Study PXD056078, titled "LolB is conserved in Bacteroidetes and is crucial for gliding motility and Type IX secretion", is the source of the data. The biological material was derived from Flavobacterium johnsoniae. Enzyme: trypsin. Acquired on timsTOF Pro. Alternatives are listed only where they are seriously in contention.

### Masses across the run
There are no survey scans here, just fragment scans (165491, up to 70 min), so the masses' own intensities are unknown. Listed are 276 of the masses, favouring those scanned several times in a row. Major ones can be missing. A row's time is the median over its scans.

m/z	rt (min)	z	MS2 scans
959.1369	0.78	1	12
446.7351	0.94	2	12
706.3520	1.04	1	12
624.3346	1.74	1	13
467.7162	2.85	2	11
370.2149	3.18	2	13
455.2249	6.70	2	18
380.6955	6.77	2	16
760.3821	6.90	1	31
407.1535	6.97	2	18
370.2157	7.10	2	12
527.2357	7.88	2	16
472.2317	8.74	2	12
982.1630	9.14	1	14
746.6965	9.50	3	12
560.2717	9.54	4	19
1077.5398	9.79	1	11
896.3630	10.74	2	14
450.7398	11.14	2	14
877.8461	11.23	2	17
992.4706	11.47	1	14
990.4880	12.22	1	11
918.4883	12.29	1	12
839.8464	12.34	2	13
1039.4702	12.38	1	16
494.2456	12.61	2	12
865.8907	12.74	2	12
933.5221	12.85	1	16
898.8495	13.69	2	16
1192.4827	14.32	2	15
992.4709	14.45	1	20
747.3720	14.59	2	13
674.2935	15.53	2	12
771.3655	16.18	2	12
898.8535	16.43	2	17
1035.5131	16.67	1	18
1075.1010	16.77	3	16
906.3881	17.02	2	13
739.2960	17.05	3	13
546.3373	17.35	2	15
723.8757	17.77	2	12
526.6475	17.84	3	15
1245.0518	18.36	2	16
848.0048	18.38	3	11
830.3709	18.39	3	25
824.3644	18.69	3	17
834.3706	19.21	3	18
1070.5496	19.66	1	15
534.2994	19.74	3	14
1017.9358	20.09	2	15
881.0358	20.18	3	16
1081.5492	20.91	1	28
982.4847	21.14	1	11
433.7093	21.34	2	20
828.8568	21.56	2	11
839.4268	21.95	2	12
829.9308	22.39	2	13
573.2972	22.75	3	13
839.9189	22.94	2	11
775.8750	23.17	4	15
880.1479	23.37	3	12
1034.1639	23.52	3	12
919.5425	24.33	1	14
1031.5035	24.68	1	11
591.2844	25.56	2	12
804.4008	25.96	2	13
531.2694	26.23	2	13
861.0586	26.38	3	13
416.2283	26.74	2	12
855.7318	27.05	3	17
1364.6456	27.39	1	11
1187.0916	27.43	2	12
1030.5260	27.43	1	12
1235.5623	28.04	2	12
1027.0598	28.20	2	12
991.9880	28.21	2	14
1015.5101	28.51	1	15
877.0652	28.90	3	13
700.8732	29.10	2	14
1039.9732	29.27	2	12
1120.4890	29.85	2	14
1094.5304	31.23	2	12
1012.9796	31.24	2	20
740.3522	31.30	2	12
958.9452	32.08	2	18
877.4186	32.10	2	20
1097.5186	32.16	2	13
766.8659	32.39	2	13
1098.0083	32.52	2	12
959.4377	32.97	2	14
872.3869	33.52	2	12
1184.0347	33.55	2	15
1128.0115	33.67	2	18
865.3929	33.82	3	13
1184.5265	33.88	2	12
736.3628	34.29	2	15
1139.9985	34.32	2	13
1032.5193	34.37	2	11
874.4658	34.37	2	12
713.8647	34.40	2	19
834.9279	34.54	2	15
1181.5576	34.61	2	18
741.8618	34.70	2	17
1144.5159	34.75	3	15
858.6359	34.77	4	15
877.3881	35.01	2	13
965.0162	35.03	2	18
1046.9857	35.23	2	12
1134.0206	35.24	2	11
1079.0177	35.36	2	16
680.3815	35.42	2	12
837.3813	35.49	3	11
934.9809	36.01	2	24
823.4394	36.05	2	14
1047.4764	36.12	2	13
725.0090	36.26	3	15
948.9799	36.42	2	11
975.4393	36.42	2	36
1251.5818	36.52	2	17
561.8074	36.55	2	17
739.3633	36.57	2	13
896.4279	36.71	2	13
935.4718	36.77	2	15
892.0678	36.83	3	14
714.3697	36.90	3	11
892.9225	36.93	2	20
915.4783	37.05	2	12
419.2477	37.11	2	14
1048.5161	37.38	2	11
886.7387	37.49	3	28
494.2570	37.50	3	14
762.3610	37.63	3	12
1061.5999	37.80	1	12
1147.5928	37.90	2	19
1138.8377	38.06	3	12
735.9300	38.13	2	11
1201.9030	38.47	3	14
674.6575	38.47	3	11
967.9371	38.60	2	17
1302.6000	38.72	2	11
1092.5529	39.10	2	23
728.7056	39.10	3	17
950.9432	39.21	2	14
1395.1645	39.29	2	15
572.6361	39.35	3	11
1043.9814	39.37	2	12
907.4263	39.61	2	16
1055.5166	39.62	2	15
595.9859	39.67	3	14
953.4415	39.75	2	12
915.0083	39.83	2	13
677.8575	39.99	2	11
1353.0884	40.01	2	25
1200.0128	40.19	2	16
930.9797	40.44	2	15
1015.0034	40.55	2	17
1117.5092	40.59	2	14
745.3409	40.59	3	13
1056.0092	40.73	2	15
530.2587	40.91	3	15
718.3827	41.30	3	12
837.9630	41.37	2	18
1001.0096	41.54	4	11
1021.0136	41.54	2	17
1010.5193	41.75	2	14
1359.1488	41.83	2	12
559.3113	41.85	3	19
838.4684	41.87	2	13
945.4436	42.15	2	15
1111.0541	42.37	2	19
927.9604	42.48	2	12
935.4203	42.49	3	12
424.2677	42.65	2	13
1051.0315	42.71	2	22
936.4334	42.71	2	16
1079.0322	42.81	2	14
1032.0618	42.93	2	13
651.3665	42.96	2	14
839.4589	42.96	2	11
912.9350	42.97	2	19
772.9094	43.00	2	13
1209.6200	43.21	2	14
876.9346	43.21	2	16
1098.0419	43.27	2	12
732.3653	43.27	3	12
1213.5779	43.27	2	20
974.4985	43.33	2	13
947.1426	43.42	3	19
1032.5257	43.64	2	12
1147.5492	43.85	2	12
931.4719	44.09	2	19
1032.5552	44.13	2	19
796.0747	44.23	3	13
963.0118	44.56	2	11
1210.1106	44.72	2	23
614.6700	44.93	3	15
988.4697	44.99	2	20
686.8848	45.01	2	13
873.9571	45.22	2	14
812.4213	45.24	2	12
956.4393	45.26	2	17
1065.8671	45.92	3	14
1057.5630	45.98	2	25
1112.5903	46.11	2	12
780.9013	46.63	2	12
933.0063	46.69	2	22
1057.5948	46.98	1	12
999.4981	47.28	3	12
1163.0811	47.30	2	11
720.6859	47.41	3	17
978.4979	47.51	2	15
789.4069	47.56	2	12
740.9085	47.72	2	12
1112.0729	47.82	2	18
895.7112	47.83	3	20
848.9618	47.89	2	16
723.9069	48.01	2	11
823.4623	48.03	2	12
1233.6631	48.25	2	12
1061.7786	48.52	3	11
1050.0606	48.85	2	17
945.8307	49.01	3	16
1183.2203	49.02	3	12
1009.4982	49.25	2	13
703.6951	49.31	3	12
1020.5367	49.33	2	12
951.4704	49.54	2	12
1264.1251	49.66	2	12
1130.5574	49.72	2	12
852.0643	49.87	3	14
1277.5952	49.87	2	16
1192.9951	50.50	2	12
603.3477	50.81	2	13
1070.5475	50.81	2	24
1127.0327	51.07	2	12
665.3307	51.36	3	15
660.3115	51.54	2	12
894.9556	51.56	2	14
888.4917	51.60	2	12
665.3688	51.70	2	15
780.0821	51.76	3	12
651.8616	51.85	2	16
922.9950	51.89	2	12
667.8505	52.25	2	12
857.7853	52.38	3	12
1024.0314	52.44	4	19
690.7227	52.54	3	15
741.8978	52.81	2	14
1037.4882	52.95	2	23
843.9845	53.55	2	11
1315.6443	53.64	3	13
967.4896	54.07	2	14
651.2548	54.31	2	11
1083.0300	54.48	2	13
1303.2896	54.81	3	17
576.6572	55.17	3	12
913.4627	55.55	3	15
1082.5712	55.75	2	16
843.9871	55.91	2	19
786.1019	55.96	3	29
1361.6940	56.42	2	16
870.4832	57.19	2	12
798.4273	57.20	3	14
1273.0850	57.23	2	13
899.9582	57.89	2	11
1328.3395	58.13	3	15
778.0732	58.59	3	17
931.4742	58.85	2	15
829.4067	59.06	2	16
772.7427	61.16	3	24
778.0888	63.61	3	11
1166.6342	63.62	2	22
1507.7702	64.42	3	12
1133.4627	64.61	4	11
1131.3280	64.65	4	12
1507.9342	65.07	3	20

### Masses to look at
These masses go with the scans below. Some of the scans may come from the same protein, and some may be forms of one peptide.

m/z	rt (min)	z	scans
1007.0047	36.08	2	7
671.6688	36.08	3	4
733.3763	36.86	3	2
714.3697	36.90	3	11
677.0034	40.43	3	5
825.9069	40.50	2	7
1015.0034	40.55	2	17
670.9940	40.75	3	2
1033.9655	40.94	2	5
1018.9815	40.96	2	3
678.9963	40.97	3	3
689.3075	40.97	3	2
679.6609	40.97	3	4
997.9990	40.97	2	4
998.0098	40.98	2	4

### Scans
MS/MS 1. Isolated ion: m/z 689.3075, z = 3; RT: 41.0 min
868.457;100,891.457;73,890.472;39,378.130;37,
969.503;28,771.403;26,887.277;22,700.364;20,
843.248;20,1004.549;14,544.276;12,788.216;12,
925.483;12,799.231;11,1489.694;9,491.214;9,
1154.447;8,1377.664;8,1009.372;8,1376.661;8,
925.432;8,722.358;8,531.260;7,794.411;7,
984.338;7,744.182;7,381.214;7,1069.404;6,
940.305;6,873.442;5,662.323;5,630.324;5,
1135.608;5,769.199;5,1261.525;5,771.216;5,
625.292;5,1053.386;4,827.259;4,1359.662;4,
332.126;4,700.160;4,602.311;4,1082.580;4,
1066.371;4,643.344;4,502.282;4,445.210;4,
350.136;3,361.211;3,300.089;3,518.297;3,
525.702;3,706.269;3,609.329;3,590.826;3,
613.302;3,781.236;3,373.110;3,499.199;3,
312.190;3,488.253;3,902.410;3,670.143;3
ID: MAQTTSDVPITPAGVYSFK and an iron(III) ion in place of three protons (+52.911 Da), position not fixed by the fragments [90%]
Interpreted peaks: 312.19 = int(PIT), 381.21 = y(3)+, 488.25 = int(PAGVY), 544.28 = y(4)+, 643.34 = y(5)+, 700.36 = y(6)+, 771.40 = y(7)+, 788.22 = b(7)+, 868.46 = y(8)+, 887.28 = b(8)+, 969.50 = y(9)+, 984.34 = b(9)+, 1082.58 = y(10)+

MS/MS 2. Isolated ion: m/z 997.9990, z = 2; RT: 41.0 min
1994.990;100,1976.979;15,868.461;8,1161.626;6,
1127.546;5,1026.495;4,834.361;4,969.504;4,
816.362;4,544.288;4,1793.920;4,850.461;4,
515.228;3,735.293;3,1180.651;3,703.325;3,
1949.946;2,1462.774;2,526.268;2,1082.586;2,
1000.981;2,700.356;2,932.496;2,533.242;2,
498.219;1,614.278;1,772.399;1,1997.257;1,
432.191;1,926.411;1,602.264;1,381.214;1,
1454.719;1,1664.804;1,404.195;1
ID: not identified

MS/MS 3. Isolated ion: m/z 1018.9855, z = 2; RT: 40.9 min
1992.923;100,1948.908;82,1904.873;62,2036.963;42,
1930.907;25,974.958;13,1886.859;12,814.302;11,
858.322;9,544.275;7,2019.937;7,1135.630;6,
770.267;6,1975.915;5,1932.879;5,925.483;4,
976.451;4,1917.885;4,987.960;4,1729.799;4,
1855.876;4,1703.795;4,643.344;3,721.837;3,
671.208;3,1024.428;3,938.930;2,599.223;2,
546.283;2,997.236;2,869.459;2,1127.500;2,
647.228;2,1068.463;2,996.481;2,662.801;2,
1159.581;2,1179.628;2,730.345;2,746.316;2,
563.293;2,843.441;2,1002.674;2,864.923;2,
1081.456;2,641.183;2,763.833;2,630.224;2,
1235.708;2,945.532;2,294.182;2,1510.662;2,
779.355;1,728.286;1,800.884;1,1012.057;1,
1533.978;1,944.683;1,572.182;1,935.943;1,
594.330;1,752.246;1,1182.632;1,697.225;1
ID: MAQTTSDVPITPAGVYSFK plus an aluminium ion in place of three protons (+23.958 Da), site not determined [40%]
Interpreted peaks: 294.18 = y(2)+, 544.28 = y(4)+, 643.34 = y(5)+, 858.32 = b(8)+, 1068.46 = b(10)+, 1179.63 = y(11)+, 2036.96 = p+

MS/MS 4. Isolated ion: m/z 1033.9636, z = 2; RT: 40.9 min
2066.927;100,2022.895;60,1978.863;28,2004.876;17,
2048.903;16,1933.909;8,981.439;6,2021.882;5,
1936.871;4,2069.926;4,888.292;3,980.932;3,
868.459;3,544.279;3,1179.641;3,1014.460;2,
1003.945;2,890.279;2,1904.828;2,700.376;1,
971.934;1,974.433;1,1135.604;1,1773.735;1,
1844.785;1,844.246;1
ID: M[Oxidation]AQTTSDVPITPAGVYSFK and a calcium ion in place of two protons (+37.947 Da), position not fixed by the fragments [40%]
Interpreted peaks: 544.28 = y(4)+, 700.38 = y(6)+, 868.46 = y(8)+, 888.29 = b(8)+, 1179.64 = y(11)+, 1773.74 = b(17)+

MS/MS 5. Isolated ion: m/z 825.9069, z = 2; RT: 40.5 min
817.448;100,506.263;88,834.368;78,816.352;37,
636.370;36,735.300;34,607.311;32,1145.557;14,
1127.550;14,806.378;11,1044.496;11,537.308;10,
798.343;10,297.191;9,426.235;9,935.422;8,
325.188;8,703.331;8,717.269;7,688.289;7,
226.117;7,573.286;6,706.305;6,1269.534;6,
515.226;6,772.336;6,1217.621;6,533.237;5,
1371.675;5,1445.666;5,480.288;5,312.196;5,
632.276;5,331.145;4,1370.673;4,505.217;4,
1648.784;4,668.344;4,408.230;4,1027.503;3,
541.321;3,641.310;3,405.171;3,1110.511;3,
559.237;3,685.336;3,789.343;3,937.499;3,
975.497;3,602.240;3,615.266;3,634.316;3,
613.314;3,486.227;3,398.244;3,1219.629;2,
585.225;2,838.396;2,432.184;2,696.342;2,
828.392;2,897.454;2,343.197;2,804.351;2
ID: MAQTTSDVPITPAGVY [99%]
Interpreted peaks: 325.19 = int(PAGV), 331.15 = b(3)+, 506.26 = y(5)+, 515.23 = b(5)-H2O+, 533.24 = b(5)+, 537.31 = int(PITPAG), 607.31 = y(6)+, 735.30 = b(7)+, 806.38 = a(8)+, 816.35 = b(8)-H2O+, 817.45 = y(8)+, 834.37 = b(8)+, 1044.50 = b(10)+, 1127.55 = b(11)-H2O+, 1145.56 = b(11)+, 1219.63 = y(12)+, 1370.67 = b(14)+, 1371.68 = b(14)+ iso1

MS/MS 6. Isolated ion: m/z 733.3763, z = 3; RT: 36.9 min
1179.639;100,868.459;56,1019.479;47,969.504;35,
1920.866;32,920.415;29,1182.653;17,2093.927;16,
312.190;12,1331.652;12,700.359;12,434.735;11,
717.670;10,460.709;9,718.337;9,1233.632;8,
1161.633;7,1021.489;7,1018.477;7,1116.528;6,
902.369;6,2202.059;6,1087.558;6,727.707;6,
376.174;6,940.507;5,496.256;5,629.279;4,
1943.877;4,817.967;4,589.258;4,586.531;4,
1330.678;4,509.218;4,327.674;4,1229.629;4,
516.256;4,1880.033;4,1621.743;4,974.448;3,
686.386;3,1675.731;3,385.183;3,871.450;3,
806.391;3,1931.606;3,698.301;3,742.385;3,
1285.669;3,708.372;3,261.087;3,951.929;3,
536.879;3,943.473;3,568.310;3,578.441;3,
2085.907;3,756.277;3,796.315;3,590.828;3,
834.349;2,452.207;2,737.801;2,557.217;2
ID: K[Carbamidomethyl]MAQTTSDVPITPAGVYSFK [30%]
Interpreted peaks: 312.19 = int(PIT), 434.74 = y(8)++, 460.71 = b(8)++, 516.26 = b(4)+, 700.36 = y(6)+, 727.71 = p-NH3+++, 868.46 = y(8)+, 920.42 = b(8)+, 969.50 = y(9)+, 1019.48 = b(9)+, 1116.53 = b(10)+, 1161.63 = y(11)-H2O+, 1179.64 = y(11)+, 1229.63 = b(11)+, 1330.68 = b(12)+

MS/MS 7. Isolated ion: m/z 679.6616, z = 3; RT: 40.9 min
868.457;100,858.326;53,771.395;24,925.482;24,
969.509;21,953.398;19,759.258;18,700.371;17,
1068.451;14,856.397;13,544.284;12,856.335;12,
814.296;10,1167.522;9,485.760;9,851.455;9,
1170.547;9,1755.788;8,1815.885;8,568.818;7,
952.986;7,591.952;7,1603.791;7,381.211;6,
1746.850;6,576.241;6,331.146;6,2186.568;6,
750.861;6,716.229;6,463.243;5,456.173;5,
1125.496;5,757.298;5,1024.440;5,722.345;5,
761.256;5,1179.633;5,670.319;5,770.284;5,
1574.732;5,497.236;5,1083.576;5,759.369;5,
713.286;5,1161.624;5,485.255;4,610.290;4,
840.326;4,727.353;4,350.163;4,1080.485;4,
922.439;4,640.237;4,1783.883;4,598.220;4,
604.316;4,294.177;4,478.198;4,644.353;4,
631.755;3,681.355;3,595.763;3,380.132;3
Compared with scan 1, the neutral mass is about 28.94 Da lighter. The peaks in common include scan 1's y(3)+, y(4)+, y(6)+, y(7)+, y(8)+ and y(9)+. Shifted by that mass: scan 1's b(8)+ to 858.33.
ID: MAQTTSDVPITPAGVYSFK, carrying an aluminium ion in place of three protons (+23.958 Da) at an undetermined site [90%]
Interpreted peaks: 294.18 = y(2)+, 331.15 = b(3)+, 381.21 = y(3)+, 485.26 = y(9)++, 497.24 = int(VYSF), 544.28 = y(4)+, 700.37 = y(6)+, 759.26 = b(7)+, 771.40 = y(7)+, 840.33 = b(8)-H2O+, 858.33 = b(8)+, 868.46 = y(8)+, 969.51 = y(9)+, 1068.45 = b(10)+, 1161.62 = y(11)-H2O+, 1179.63 = y(11)+

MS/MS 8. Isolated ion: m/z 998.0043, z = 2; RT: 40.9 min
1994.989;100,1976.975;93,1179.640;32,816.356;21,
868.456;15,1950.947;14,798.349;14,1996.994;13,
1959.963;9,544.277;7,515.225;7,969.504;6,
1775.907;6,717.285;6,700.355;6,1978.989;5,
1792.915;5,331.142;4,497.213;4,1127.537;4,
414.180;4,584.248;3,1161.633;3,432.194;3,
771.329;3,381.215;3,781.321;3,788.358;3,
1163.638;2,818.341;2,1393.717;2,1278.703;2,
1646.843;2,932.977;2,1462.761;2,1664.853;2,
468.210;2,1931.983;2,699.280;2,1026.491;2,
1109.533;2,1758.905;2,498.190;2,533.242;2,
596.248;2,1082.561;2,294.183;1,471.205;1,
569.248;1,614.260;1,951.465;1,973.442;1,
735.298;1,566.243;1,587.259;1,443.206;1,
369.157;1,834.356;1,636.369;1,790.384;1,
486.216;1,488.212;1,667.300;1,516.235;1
ID: no peptide assigned

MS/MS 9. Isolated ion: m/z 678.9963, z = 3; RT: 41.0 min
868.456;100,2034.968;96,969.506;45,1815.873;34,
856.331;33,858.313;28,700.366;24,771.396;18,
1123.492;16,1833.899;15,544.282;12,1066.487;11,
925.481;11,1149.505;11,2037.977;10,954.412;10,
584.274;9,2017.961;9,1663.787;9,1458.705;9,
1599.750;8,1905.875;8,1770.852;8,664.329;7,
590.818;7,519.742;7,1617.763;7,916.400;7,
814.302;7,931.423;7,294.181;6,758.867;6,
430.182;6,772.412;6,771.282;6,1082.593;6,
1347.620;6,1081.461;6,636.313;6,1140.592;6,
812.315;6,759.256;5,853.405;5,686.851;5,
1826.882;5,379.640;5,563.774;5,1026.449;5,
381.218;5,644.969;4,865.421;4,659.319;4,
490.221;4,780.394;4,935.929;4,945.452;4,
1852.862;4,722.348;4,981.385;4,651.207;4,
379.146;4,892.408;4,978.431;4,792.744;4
ID: MAQTTSDVPITPAGVYSFK and a sodium ion in place of a proton (+21.982 Da), position not fixed by the fragments [40%]
Interpreted peaks: 294.18 = y(2)+, 381.22 = y(3)+, 544.28 = y(4)+, 700.37 = y(6)+, 771.40 = y(7)+, 868.46 = y(8)+, 969.51 = y(9)+, 1066.49 = b(10)+, 1082.59 = y(10)+, 1149.51 = b(11)-H2O+, 1815.87 = y(17)-NH3+

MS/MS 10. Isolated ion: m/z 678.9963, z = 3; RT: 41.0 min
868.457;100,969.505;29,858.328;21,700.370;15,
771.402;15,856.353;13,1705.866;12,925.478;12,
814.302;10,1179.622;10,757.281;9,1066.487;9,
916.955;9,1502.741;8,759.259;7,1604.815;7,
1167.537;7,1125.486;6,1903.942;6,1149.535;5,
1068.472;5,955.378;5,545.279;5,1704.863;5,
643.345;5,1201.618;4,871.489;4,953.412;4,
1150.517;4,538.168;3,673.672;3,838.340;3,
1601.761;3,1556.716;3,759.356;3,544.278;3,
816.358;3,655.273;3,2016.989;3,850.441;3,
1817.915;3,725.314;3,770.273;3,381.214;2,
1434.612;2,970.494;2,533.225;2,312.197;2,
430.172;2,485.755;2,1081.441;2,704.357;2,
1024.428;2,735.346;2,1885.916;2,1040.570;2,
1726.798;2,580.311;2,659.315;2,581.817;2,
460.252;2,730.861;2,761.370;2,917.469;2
Compared with scan 7, the neutral mass is about 2.00 Da lighter. Recurring here: scan 7's y(3)+, y(4)+, y(6)+, y(7)+, y(8)+ and y(9)+.
ID: MAQTTSDVPITPAGVYSFK + a sodium ion in place of a proton (+21.982 Da) (site open) [90%]
Interpreted peaks: 381.21 = y(3)+, 544.28 = y(4)+, 581.82 = y(11)-NH3++, 643.35 = y(5)+, 700.37 = y(6)+, 757.28 = b(7)+, 771.40 = y(7)+, 838.34 = b(8)-H2O+, 850.44 = y(8)-H2O+, 856.35 = b(8)+, 868.46 = y(8)+, 916.96 = y(17)++, 953.41 = b(9)+, 969.51 = y(9)+, 1066.49 = b(10)+, 1149.54 = b(11)-H2O+, 1150.52 = b(11)-NH3+, 1167.54 = b(11)+, 1502.74 = y(14)+, 1704.86 = y(16)+, 1885.92 = y(18)-H2O+, 1903.94 = y(18)+

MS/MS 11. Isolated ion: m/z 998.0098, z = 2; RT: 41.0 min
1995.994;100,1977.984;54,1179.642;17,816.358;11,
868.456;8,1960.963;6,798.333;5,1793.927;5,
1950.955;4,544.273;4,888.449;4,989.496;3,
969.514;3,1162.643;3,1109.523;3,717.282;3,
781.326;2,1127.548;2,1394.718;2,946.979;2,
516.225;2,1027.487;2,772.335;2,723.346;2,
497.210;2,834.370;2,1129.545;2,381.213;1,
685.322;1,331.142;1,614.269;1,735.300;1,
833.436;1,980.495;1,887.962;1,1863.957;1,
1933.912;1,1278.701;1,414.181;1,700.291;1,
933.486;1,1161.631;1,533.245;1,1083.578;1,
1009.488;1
ID: MAQT[Dehydrated]TSDVPITPAGVYSFK [25%]; or MAQTTS[Dehydrated]DVPITPAGVYSFK [20%]; or MAQTTSD[Dehydrated]VPITPAGVYSFK [20%]; or MAQTT[Dehydrated]SDVPITPAGVYSFK [20%]
Positional isomers that this scan does not fully resolve.
Interpreted peaks, assuming the first: 331.14 = b(3)+, 381.21 = y(3)+, 414.18 = b(4)+, 497.21 = b(5)-H2O+, 544.27 = y(4)+, 717.28 = b(7)+, 798.33 = b(8)-H2O+, 816.36 = b(8)+, 868.46 = y(8)+, 887.96 = y(17)-H2O++, 888.45 = y(17)-NH3++, 969.51 = y(9)+, 989.50 = p-NH3++, 1109.52 = b(11)-H2O+, 1127.55 = b(11)+, 1161.63 = y(11)-H2O+, 1179.64 = y(11)+, 1278.70 = y(12)+, 1863.96 = y(18)+

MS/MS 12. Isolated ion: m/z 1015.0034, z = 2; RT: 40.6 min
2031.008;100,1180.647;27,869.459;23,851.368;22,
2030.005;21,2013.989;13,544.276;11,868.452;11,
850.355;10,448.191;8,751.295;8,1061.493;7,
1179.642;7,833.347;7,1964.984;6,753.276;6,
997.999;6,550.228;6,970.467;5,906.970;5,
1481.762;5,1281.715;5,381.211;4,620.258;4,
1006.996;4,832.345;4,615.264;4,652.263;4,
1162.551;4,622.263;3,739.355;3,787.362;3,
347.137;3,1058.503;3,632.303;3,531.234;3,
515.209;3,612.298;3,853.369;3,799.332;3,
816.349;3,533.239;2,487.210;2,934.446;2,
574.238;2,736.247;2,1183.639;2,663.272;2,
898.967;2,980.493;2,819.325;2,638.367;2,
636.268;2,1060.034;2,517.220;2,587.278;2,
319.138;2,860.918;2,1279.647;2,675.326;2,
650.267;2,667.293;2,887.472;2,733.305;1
Compared with scan 10, the neutral mass is about 5.97 Da lighter. The peaks in common include scan 10's y(3)+, y(4)+ and y(8)+. Moved by the same mass: that scan's b(7)+ to 751.30.
ID: M[Oxidation]AQTTSDVPITPAGVYSFK [90%]
Interpreted peaks: 319.14 = a(3)+, 347.14 = b(3)+, 381.21 = y(3)+, 448.19 = b(4)+, 544.28 = y(4)+, 636.27 = b(6)+, 751.30 = b(7)+, 832.35 = b(8)-H2O+, 833.35 = b(8)-NH3+, 850.36 = b(8)+, 868.45 = y(8)+, 1179.64 = y(11)+

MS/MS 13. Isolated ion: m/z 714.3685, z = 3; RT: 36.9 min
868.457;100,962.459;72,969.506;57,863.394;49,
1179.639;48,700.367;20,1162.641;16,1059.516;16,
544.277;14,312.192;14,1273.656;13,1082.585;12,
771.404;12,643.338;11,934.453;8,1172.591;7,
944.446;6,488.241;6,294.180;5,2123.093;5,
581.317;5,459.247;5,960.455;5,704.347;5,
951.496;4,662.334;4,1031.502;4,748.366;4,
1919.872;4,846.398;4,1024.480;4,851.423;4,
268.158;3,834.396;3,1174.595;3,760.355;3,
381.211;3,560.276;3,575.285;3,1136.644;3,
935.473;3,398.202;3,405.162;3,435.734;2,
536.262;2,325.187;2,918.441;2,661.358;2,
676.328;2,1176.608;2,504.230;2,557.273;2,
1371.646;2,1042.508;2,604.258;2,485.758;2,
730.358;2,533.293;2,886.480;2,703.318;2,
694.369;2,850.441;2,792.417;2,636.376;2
Relative to scan 1, the neutral mass is about 75.18 Da heavier. Shared peaks include scan 1's y(3)+, y(4)+, y(5)+, y(6)+, y(7)+, y(8)+, y(9)+ and y(10)+. Moved by the same mass: scan 1's b(7)+ to 863.39 (b(8)+ here), b(8)+ to 962.46 (b(9)+ here), b(9)+ to 1059.52 (b(10)+ here).
ID: KMAQTTSDVPITPAGVYSFK [99%]
Interpreted peaks: 294.18 = y(2)+, 312.19 = int(PIT), 325.19 = int(PAGV), 381.21 = y(3)+, 405.16 = int(TTSD), 533.29 = y(10)-NH3++, 544.28 = y(4)+, 575.29 = int(PAGVYS), 581.32 = y(11)-H2O++, 643.34 = y(5)+, 700.37 = y(6)+, 730.36 = b(7)-H2O+, 748.37 = b(7)+, 771.40 = y(7)+, 850.44 = y(8)-H2O+, 851.42 = y(8)-NH3+, 863.39 = b(8)+, 868.46 = y(8)+, 944.45 = b(9)-H2O+, 951.50 = y(9)-H2O+, 962.46 = b(9)+, 969.51 = y(9)+, 1059.52 = b(10)+, 1082.59 = y(10)+, 1172.59 = b(11)+, 1179.64 = y(11)+, 1273.66 = b(12)+

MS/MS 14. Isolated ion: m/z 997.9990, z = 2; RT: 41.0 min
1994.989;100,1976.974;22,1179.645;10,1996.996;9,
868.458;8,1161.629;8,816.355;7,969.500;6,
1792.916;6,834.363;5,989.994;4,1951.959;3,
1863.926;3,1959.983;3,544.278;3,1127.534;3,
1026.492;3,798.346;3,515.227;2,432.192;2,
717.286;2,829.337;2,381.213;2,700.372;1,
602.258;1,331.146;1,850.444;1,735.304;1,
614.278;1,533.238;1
ID: unassigned

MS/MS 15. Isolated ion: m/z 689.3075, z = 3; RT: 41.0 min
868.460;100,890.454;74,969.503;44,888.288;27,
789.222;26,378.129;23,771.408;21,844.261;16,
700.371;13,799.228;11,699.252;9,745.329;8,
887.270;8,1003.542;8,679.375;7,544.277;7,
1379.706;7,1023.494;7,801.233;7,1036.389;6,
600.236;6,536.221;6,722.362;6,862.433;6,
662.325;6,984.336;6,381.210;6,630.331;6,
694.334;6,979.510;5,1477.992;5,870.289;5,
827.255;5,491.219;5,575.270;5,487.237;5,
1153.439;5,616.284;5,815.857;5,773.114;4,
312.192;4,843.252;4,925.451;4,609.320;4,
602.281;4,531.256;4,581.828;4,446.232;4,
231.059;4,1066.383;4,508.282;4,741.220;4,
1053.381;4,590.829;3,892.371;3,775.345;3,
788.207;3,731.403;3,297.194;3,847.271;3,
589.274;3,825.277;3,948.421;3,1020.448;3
The same precursor as scan 1 and at about the same time. Recurring here: that scan's b(8)+, b(9)+, y(3)+, y(4)+, y(6)+, y(7)+, y(8)+ and y(9)+.
ID: MAQTTSDVPITPAGVYSFK and an iron(III) ion in place of three protons (+52.911 Da), position not fixed by the fragments [90%]
Interpreted peaks: 312.19 = int(PIT), 381.21 = y(3)+, 544.28 = y(4)+, 700.37 = y(6)+, 771.41 = y(7)+, 788.21 = b(7)+, 868.46 = y(8)+, 887.27 = b(8)+, 969.50 = y(9)+, 984.34 = b(9)+

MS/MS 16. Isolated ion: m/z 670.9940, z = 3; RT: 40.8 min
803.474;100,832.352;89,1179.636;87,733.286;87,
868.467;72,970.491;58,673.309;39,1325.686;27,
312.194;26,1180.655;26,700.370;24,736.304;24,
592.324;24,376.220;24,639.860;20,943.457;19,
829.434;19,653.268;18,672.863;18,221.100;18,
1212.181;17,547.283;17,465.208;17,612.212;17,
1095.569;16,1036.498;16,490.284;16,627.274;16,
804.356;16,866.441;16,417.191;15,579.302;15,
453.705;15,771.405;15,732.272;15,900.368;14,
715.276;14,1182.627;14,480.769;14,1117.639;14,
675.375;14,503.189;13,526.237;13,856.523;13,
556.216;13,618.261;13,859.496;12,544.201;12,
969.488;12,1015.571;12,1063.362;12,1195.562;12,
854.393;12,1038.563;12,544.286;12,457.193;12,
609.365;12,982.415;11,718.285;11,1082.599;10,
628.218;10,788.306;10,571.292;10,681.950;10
ID: M[Oxidation]AQT[Dehydrated]TSDVPITPAGVYSFK [10%]; or M[Oxidation]AQTT[Dehydrated]SDVPITPAGVYSFK [10%]; or M[Oxidation]AQTTS[Dehydrated]DVPITPAGVYSFK [10%]; or M[Oxidation]AQTTSD[Dehydrated]VPITPAGVYSFK [5%]
Positional isomers that this scan does not fully resolve.
Interpreted peaks, assuming the first: 312.19 = int(PIT), 544.29 = y(4)+, 618.26 = b(6)+, 639.86 = y(12)++, 700.37 = y(6)+, 715.28 = b(7)-H2O+, 733.29 = b(7)+, 771.41 = y(7)+, 804.36 = a(8)+, 832.35 = b(8)+, 868.47 = y(8)+, 969.49 = y(9)+, 1082.60 = y(10)+, 1179.64 = y(11)+

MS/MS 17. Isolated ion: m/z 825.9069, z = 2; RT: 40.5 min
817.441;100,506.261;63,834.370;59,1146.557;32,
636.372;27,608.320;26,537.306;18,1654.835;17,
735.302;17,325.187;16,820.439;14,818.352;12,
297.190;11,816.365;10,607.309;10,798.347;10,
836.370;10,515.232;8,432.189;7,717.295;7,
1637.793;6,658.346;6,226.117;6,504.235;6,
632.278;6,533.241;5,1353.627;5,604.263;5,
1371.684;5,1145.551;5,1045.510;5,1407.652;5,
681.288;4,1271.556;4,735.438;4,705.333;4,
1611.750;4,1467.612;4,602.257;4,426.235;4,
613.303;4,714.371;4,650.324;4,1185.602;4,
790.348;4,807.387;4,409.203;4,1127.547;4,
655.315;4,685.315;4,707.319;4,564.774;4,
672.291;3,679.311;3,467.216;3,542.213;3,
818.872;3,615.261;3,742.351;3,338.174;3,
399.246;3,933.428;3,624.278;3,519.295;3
Same precursor as scan 5 and at about the same time. The peaks in common include that scan's b(5)+, b(7)+, b(8)+, b(11)+, y(5)+, y(6)+ and y(8)+.
ID: MAQTTSDVPITPAGVY [99%]
Interpreted peaks: 226.12 = int(PAG), 325.19 = int(PAGV), 338.17 = y(3)+, 409.20 = y(4)+, 432.19 = b(4)+, 506.26 = y(5)+, 515.23 = b(5)-H2O+, 533.24 = b(5)+, 537.31 = int(PITPAG), 602.26 = b(6)-H2O+, 607.31 = y(6)+, 717.30 = b(7)-H2O+, 735.30 = b(7)+, 816.37 = b(8)-H2O+, 817.44 = y(8)+, 834.37 = b(8)+, 1127.55 = b(11)-H2O+, 1145.55 = b(11)+, 1353.63 = b(14)-NH3+

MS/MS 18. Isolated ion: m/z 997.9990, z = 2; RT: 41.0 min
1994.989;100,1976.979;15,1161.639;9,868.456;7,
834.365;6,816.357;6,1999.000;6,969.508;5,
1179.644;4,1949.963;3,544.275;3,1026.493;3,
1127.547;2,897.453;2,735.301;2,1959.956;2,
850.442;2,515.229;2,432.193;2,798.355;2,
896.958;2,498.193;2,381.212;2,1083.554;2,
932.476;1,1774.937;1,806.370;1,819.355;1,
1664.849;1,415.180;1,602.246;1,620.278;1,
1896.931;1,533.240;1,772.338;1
ID: MAQTTSD[Dehydrated]VPITPAGVYSFK [25%]; or MAQTTSDVPIT[Dehydrated]PAGVYSFK [10%]; or MAQTTS[Dehydrated]DVPITPAGVYSFK [5%]
Positional isomers that this scan does not fully resolve.
Interpreted peaks, assuming the first: 381.21 = y(3)+, 432.19 = b(4)+, 515.23 = b(5)-H2O+, 533.24 = b(5)+, 544.28 = y(4)+, 620.28 = b(6)+, 798.36 = b(8)-H2O+, 816.36 = b(8)+, 850.44 = y(8)-H2O+, 868.46 = y(8)+, 896.96 = y(17)++, 897.45 = y(17)++ iso1, 932.48 = y(18)++, 969.51 = y(9)+, 1026.49 = b(10)+, 1127.55 = b(11)+, 1161.64 = y(11)-H2O+, 1179.64 = y(11)+, 1664.85 = y(16)+, 1994.99 = p+

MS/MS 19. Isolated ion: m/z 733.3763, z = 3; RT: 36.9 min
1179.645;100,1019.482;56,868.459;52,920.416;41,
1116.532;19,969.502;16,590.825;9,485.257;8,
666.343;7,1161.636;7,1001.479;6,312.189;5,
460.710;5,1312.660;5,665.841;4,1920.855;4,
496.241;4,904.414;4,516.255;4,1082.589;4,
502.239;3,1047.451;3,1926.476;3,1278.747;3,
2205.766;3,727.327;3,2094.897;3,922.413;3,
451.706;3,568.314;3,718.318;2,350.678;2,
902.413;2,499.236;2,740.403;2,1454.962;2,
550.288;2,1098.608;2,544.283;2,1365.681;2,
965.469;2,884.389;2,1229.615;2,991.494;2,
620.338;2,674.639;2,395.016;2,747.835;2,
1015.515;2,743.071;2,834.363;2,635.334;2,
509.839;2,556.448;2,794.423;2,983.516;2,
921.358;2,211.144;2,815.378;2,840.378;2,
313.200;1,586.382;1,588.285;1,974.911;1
ID: K[Carbamidomethyl]MAQTTSDVPITPAGVYSFK [30%]
Interpreted peaks: 211.14 = int(PI), 350.68 = b(6)-H2O++, 451.71 = b(8)-H2O++, 460.71 = b(8)++, 485.26 = y(9)++, 499.24 = b(4)-NH3+, 516.26 = b(4)+, 544.28 = y(4)+, 665.84 = b(12)++, 666.34 = b(12)++ iso1, 868.46 = y(8)+, 902.41 = b(8)-H2O+, 920.42 = b(8)+, 969.50 = y(9)+, 991.49 = a(9)+, 1001.48 = b(9)-H2O+, 1019.48 = b(9)+, 1082.59 = y(10)+, 1116.53 = b(10)+, 1161.64 = y(11)-H2O+, 1179.65 = y(11)+, 1229.62 = b(11)+, 1312.66 = b(12)-H2O+

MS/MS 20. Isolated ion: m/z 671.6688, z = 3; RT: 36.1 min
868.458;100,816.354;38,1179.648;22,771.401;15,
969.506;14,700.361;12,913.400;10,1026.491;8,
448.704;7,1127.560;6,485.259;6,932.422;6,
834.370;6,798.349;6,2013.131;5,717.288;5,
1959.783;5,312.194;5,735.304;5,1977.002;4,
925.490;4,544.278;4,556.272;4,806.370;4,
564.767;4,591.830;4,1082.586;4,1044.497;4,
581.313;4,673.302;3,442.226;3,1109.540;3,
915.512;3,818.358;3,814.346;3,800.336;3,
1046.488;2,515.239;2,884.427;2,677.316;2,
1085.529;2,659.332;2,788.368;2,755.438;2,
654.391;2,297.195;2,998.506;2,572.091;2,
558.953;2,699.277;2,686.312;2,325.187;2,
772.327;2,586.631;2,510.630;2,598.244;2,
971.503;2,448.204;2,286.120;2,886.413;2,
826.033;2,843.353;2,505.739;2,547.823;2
Compared with scan 12, this peptide measures about 16.01 Da lighter. The peaks in common include scan 12's y(4)+, y(8)+ and y(11)+. Shifted by that mass: that scan's b(7)+ to 735.30.
ID: MAQTTSDVPITPAGVYSFK [90%]
Interpreted peaks: 312.19 = int(PIT), 325.19 = int(PAGV), 485.26 = y(9)++, 544.28 = y(4)+, 581.31 = y(11)-H2O++, 700.36 = y(6)+, 717.29 = b(7)-H2O+, 735.30 = b(7)+, 771.40 = y(7)+, 806.37 = a(8)+, 816.35 = b(8)-H2O+, 834.37 = b(8)+, 868.46 = y(8)+, 913.40 = b(9)-H2O+, 969.51 = y(9)+, 1026.49 = b(10)-H2O+, 1044.50 = b(10)+, 1082.59 = y(10)+, 1127.56 = b(11)-H2O+, 1179.65 = y(11)+

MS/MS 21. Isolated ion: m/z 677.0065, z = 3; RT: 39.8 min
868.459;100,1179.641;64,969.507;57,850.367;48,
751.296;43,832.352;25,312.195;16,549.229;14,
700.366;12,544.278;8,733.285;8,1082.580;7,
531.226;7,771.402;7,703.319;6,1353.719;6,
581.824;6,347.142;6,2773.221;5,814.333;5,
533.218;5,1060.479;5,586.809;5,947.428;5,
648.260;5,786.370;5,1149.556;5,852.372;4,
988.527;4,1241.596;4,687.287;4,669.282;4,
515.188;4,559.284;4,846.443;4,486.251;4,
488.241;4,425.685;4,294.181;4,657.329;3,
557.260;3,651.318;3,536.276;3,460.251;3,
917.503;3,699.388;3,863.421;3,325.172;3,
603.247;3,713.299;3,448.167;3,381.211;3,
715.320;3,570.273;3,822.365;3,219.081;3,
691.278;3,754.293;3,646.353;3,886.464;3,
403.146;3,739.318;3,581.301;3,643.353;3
Same neutral mass as scan 12, in a different charge state. Recurring here: scan 12's b(3)+, b(7)+, b(8)+, y(3)+, y(4)+, y(8)+ and y(11)+.
ID: M[Oxidation]AQTTSDVPITPAGVYSFK [99%]
Interpreted peaks: 219.08 = b(2)+, 294.18 = y(2)+, 312.20 = int(PIT), 347.14 = b(3)+, 381.21 = y(3)+, 531.23 = b(5)-H2O+, 544.28 = y(4)+, 549.23 = b(5)+, 643.35 = y(5)+, 700.37 = y(6)+, 733.29 = b(7)-H2O+, 751.30 = b(7)+, 771.40 = y(7)+, 786.37 = b(8)-CH4SO+, 822.37 = a(8)+, 832.35 = b(8)-H2O+, 850.37 = b(8)+, 868.46 = y(8)+, 947.43 = b(9)+, 969.51 = y(9)+, 1060.48 = b(10)+, 1082.58 = y(10)+, 1179.64 = y(11)+, 1241.60 = b(12)-NH3+

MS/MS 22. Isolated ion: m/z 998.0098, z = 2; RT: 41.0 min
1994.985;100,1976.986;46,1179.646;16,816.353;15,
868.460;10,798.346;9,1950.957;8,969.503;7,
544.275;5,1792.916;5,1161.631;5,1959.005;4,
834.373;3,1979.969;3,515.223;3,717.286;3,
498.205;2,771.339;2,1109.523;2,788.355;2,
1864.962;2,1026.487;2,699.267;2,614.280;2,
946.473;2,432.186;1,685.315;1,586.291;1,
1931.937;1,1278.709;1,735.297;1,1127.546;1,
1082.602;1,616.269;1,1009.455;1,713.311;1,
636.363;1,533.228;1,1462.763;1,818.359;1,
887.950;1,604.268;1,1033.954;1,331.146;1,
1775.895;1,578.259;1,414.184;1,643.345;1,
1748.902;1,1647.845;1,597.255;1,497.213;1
Relative to scan 20, the neutral mass is about 17.98 Da lighter. The peaks in common include that scan's y(4)+, y(8)+, y(9)+, y(10)+ and y(11)+.
ID: MAQTT[Dehydrated]SDVPITPAGVYSFK [55%]; or MAQT[Dehydrated]TSDVPITPAGVYSFK [10%]; or MAQTTS[Dehydrated]DVPITPAGVYSFK [10%]; or MAQTTSD[Dehydrated]VPITPAGVYSFK [10%]
Positional isomers that this scan does not fully resolve.
Interpreted peaks, assuming the first: 331.15 = b(3)+, 414.18 = b(4)-H2O+, 432.19 = b(4)+, 497.21 = b(5)-H2O+, 498.21 = b(5)-NH3+, 515.22 = b(5)+, 544.28 = y(4)+, 643.35 = y(5)+, 699.27 = b(7)-H2O+, 717.29 = b(7)+, 788.36 = a(8)+, 798.35 = b(8)-H2O+, 816.35 = b(8)+, 868.46 = y(8)+, 887.95 = y(17)-H2O++, 969.50 = y(9)+, 1009.46 = b(10)-NH3+, 1026.49 = b(10)+, 1082.60 = y(10)+, 1109.52 = b(11)-H2O+, 1127.55 = b(11)+, 1161.63 = y(11)-H2O+, 1179.65 = y(11)+, 1278.71 = y(12)+, 1462.76 = y(14)-H2O+, 1647.85 = y(16)-NH3+, 1775.90 = y(17)-NH3+, 1792.92 = y(17)+, 1994.99 = p+

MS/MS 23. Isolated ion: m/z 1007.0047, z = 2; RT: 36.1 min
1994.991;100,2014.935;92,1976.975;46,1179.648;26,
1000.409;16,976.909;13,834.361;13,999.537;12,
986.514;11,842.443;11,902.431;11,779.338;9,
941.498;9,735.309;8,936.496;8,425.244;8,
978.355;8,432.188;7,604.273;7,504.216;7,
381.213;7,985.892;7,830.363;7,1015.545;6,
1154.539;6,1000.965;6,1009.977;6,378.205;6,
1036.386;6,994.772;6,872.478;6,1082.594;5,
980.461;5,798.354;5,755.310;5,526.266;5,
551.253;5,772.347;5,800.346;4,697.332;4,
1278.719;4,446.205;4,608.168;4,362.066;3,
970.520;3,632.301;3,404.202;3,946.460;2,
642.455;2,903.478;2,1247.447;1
The same neutral mass as scan 20, in a different charge state and at about the same time. Shared peaks include scan 20's b(7)+, b(8)+, y(10)+ and y(11)+.
ID: MAQTTSDVPITPAGVYSFK [90%]
Interpreted peaks: 381.21 = y(3)+, 432.19 = b(4)+, 526.27 = y(4)-H2O+, 735.31 = b(7)+, 834.36 = b(8)+, 941.50 = y(18)++, 1082.59 = y(10)+, 1179.65 = y(11)+, 1278.72 = y(12)+

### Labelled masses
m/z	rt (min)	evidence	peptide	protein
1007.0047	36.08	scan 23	MAQTTSDVPITPAGVYSFK	Outer membrane protein beta-barrel domain-containing protein (A5FKD0)
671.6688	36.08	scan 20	MAQTTSDVPITPAGVYSFK	Outer membrane protein beta-barrel domain-containing protein (A5FKD0)
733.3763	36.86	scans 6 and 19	K[Carbamidomethyl]MAQTTSDVPITPAGVYSFK (only a guess)	Outer membrane protein beta-barrel domain-containing protein (A5FKD0), if the peptide is right
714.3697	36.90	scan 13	KMAQTTSDVPITPAGVYSFK	Outer membrane protein beta-barrel domain-containing protein (A5FKD0)
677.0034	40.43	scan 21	M[Oxidation]AQTTSDVPITPAGVYSFK	Outer membrane protein beta-barrel domain-containing protein (A5FKD0)
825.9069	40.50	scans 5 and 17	MAQTTSDVPITPAGVY	Outer membrane protein beta-barrel domain-containing protein (A5FKD0)
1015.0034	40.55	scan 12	M[Oxidation]AQTTSDVPITPAGVYSFK	Outer membrane protein beta-barrel domain-containing protein (A5FKD0)
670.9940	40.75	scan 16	M[Oxidation]AQT[Dehydrated]TSDVPITPAGVYSFK (only a guess)	Outer membrane protein beta-barrel domain-containing protein (A5FKD0), if the peptide is right
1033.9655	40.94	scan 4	M[Oxidation]AQTTSDVPITPAGVYSFK + a calcium ion in place of two protons (+37.947 Da) (site open) (only a guess)	Outer membrane protein beta-barrel domain-containing protein (A5FKD0), if the peptide is right
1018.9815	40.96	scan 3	MAQTTSDVPITPAGVYSFK plus an aluminium ion in place of three protons (+23.958 Da), site not determined (only a guess)	Outer membrane protein beta-barrel domain-containing protein (A5FKD0), if the peptide is right
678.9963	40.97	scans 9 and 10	MAQTTSDVPITPAGVYSFK with a sodium ion in place of a proton (+21.982 Da); the site is not settled	Outer membrane protein beta-barrel domain-containing protein (A5FKD0)
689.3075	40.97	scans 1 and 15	MAQTTSDVPITPAGVYSFK with an iron(III) ion in place of three protons (+52.911 Da) (unlocalised)	Outer membrane protein beta-barrel domain-containing protein (A5FKD0)
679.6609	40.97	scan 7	MAQTTSDVPITPAGVYSFK with an aluminium ion in place of three protons (+23.958 Da) (unlocalised)	Outer membrane protein beta-barrel domain-containing protein (A5FKD0)
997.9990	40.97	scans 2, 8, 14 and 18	MAQTTSD[Dehydrated]VPITPAGVYSFK (only a guess)	Outer membrane protein beta-barrel domain-containing protein (A5FKD0), if the peptide is right
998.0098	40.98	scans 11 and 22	MAQTT[Dehydrated]SDVPITPAGVYSFK (site uncertain)	Outer membrane protein beta-barrel domain-containing protein (A5FKD0)

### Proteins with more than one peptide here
- Scans 1, 5, 7, 10, 11, 12, 13, 15, 17, 20, 21, 22 and 23: 3 peptides of Outer membrane protein beta-barrel domain-containing protein (Fjoh_1311, A5FKD0). These scans cover residues 108-127 of its 308 residues. Scans 3, 4, 6, 9, 16, 18 and 19 may belong here too.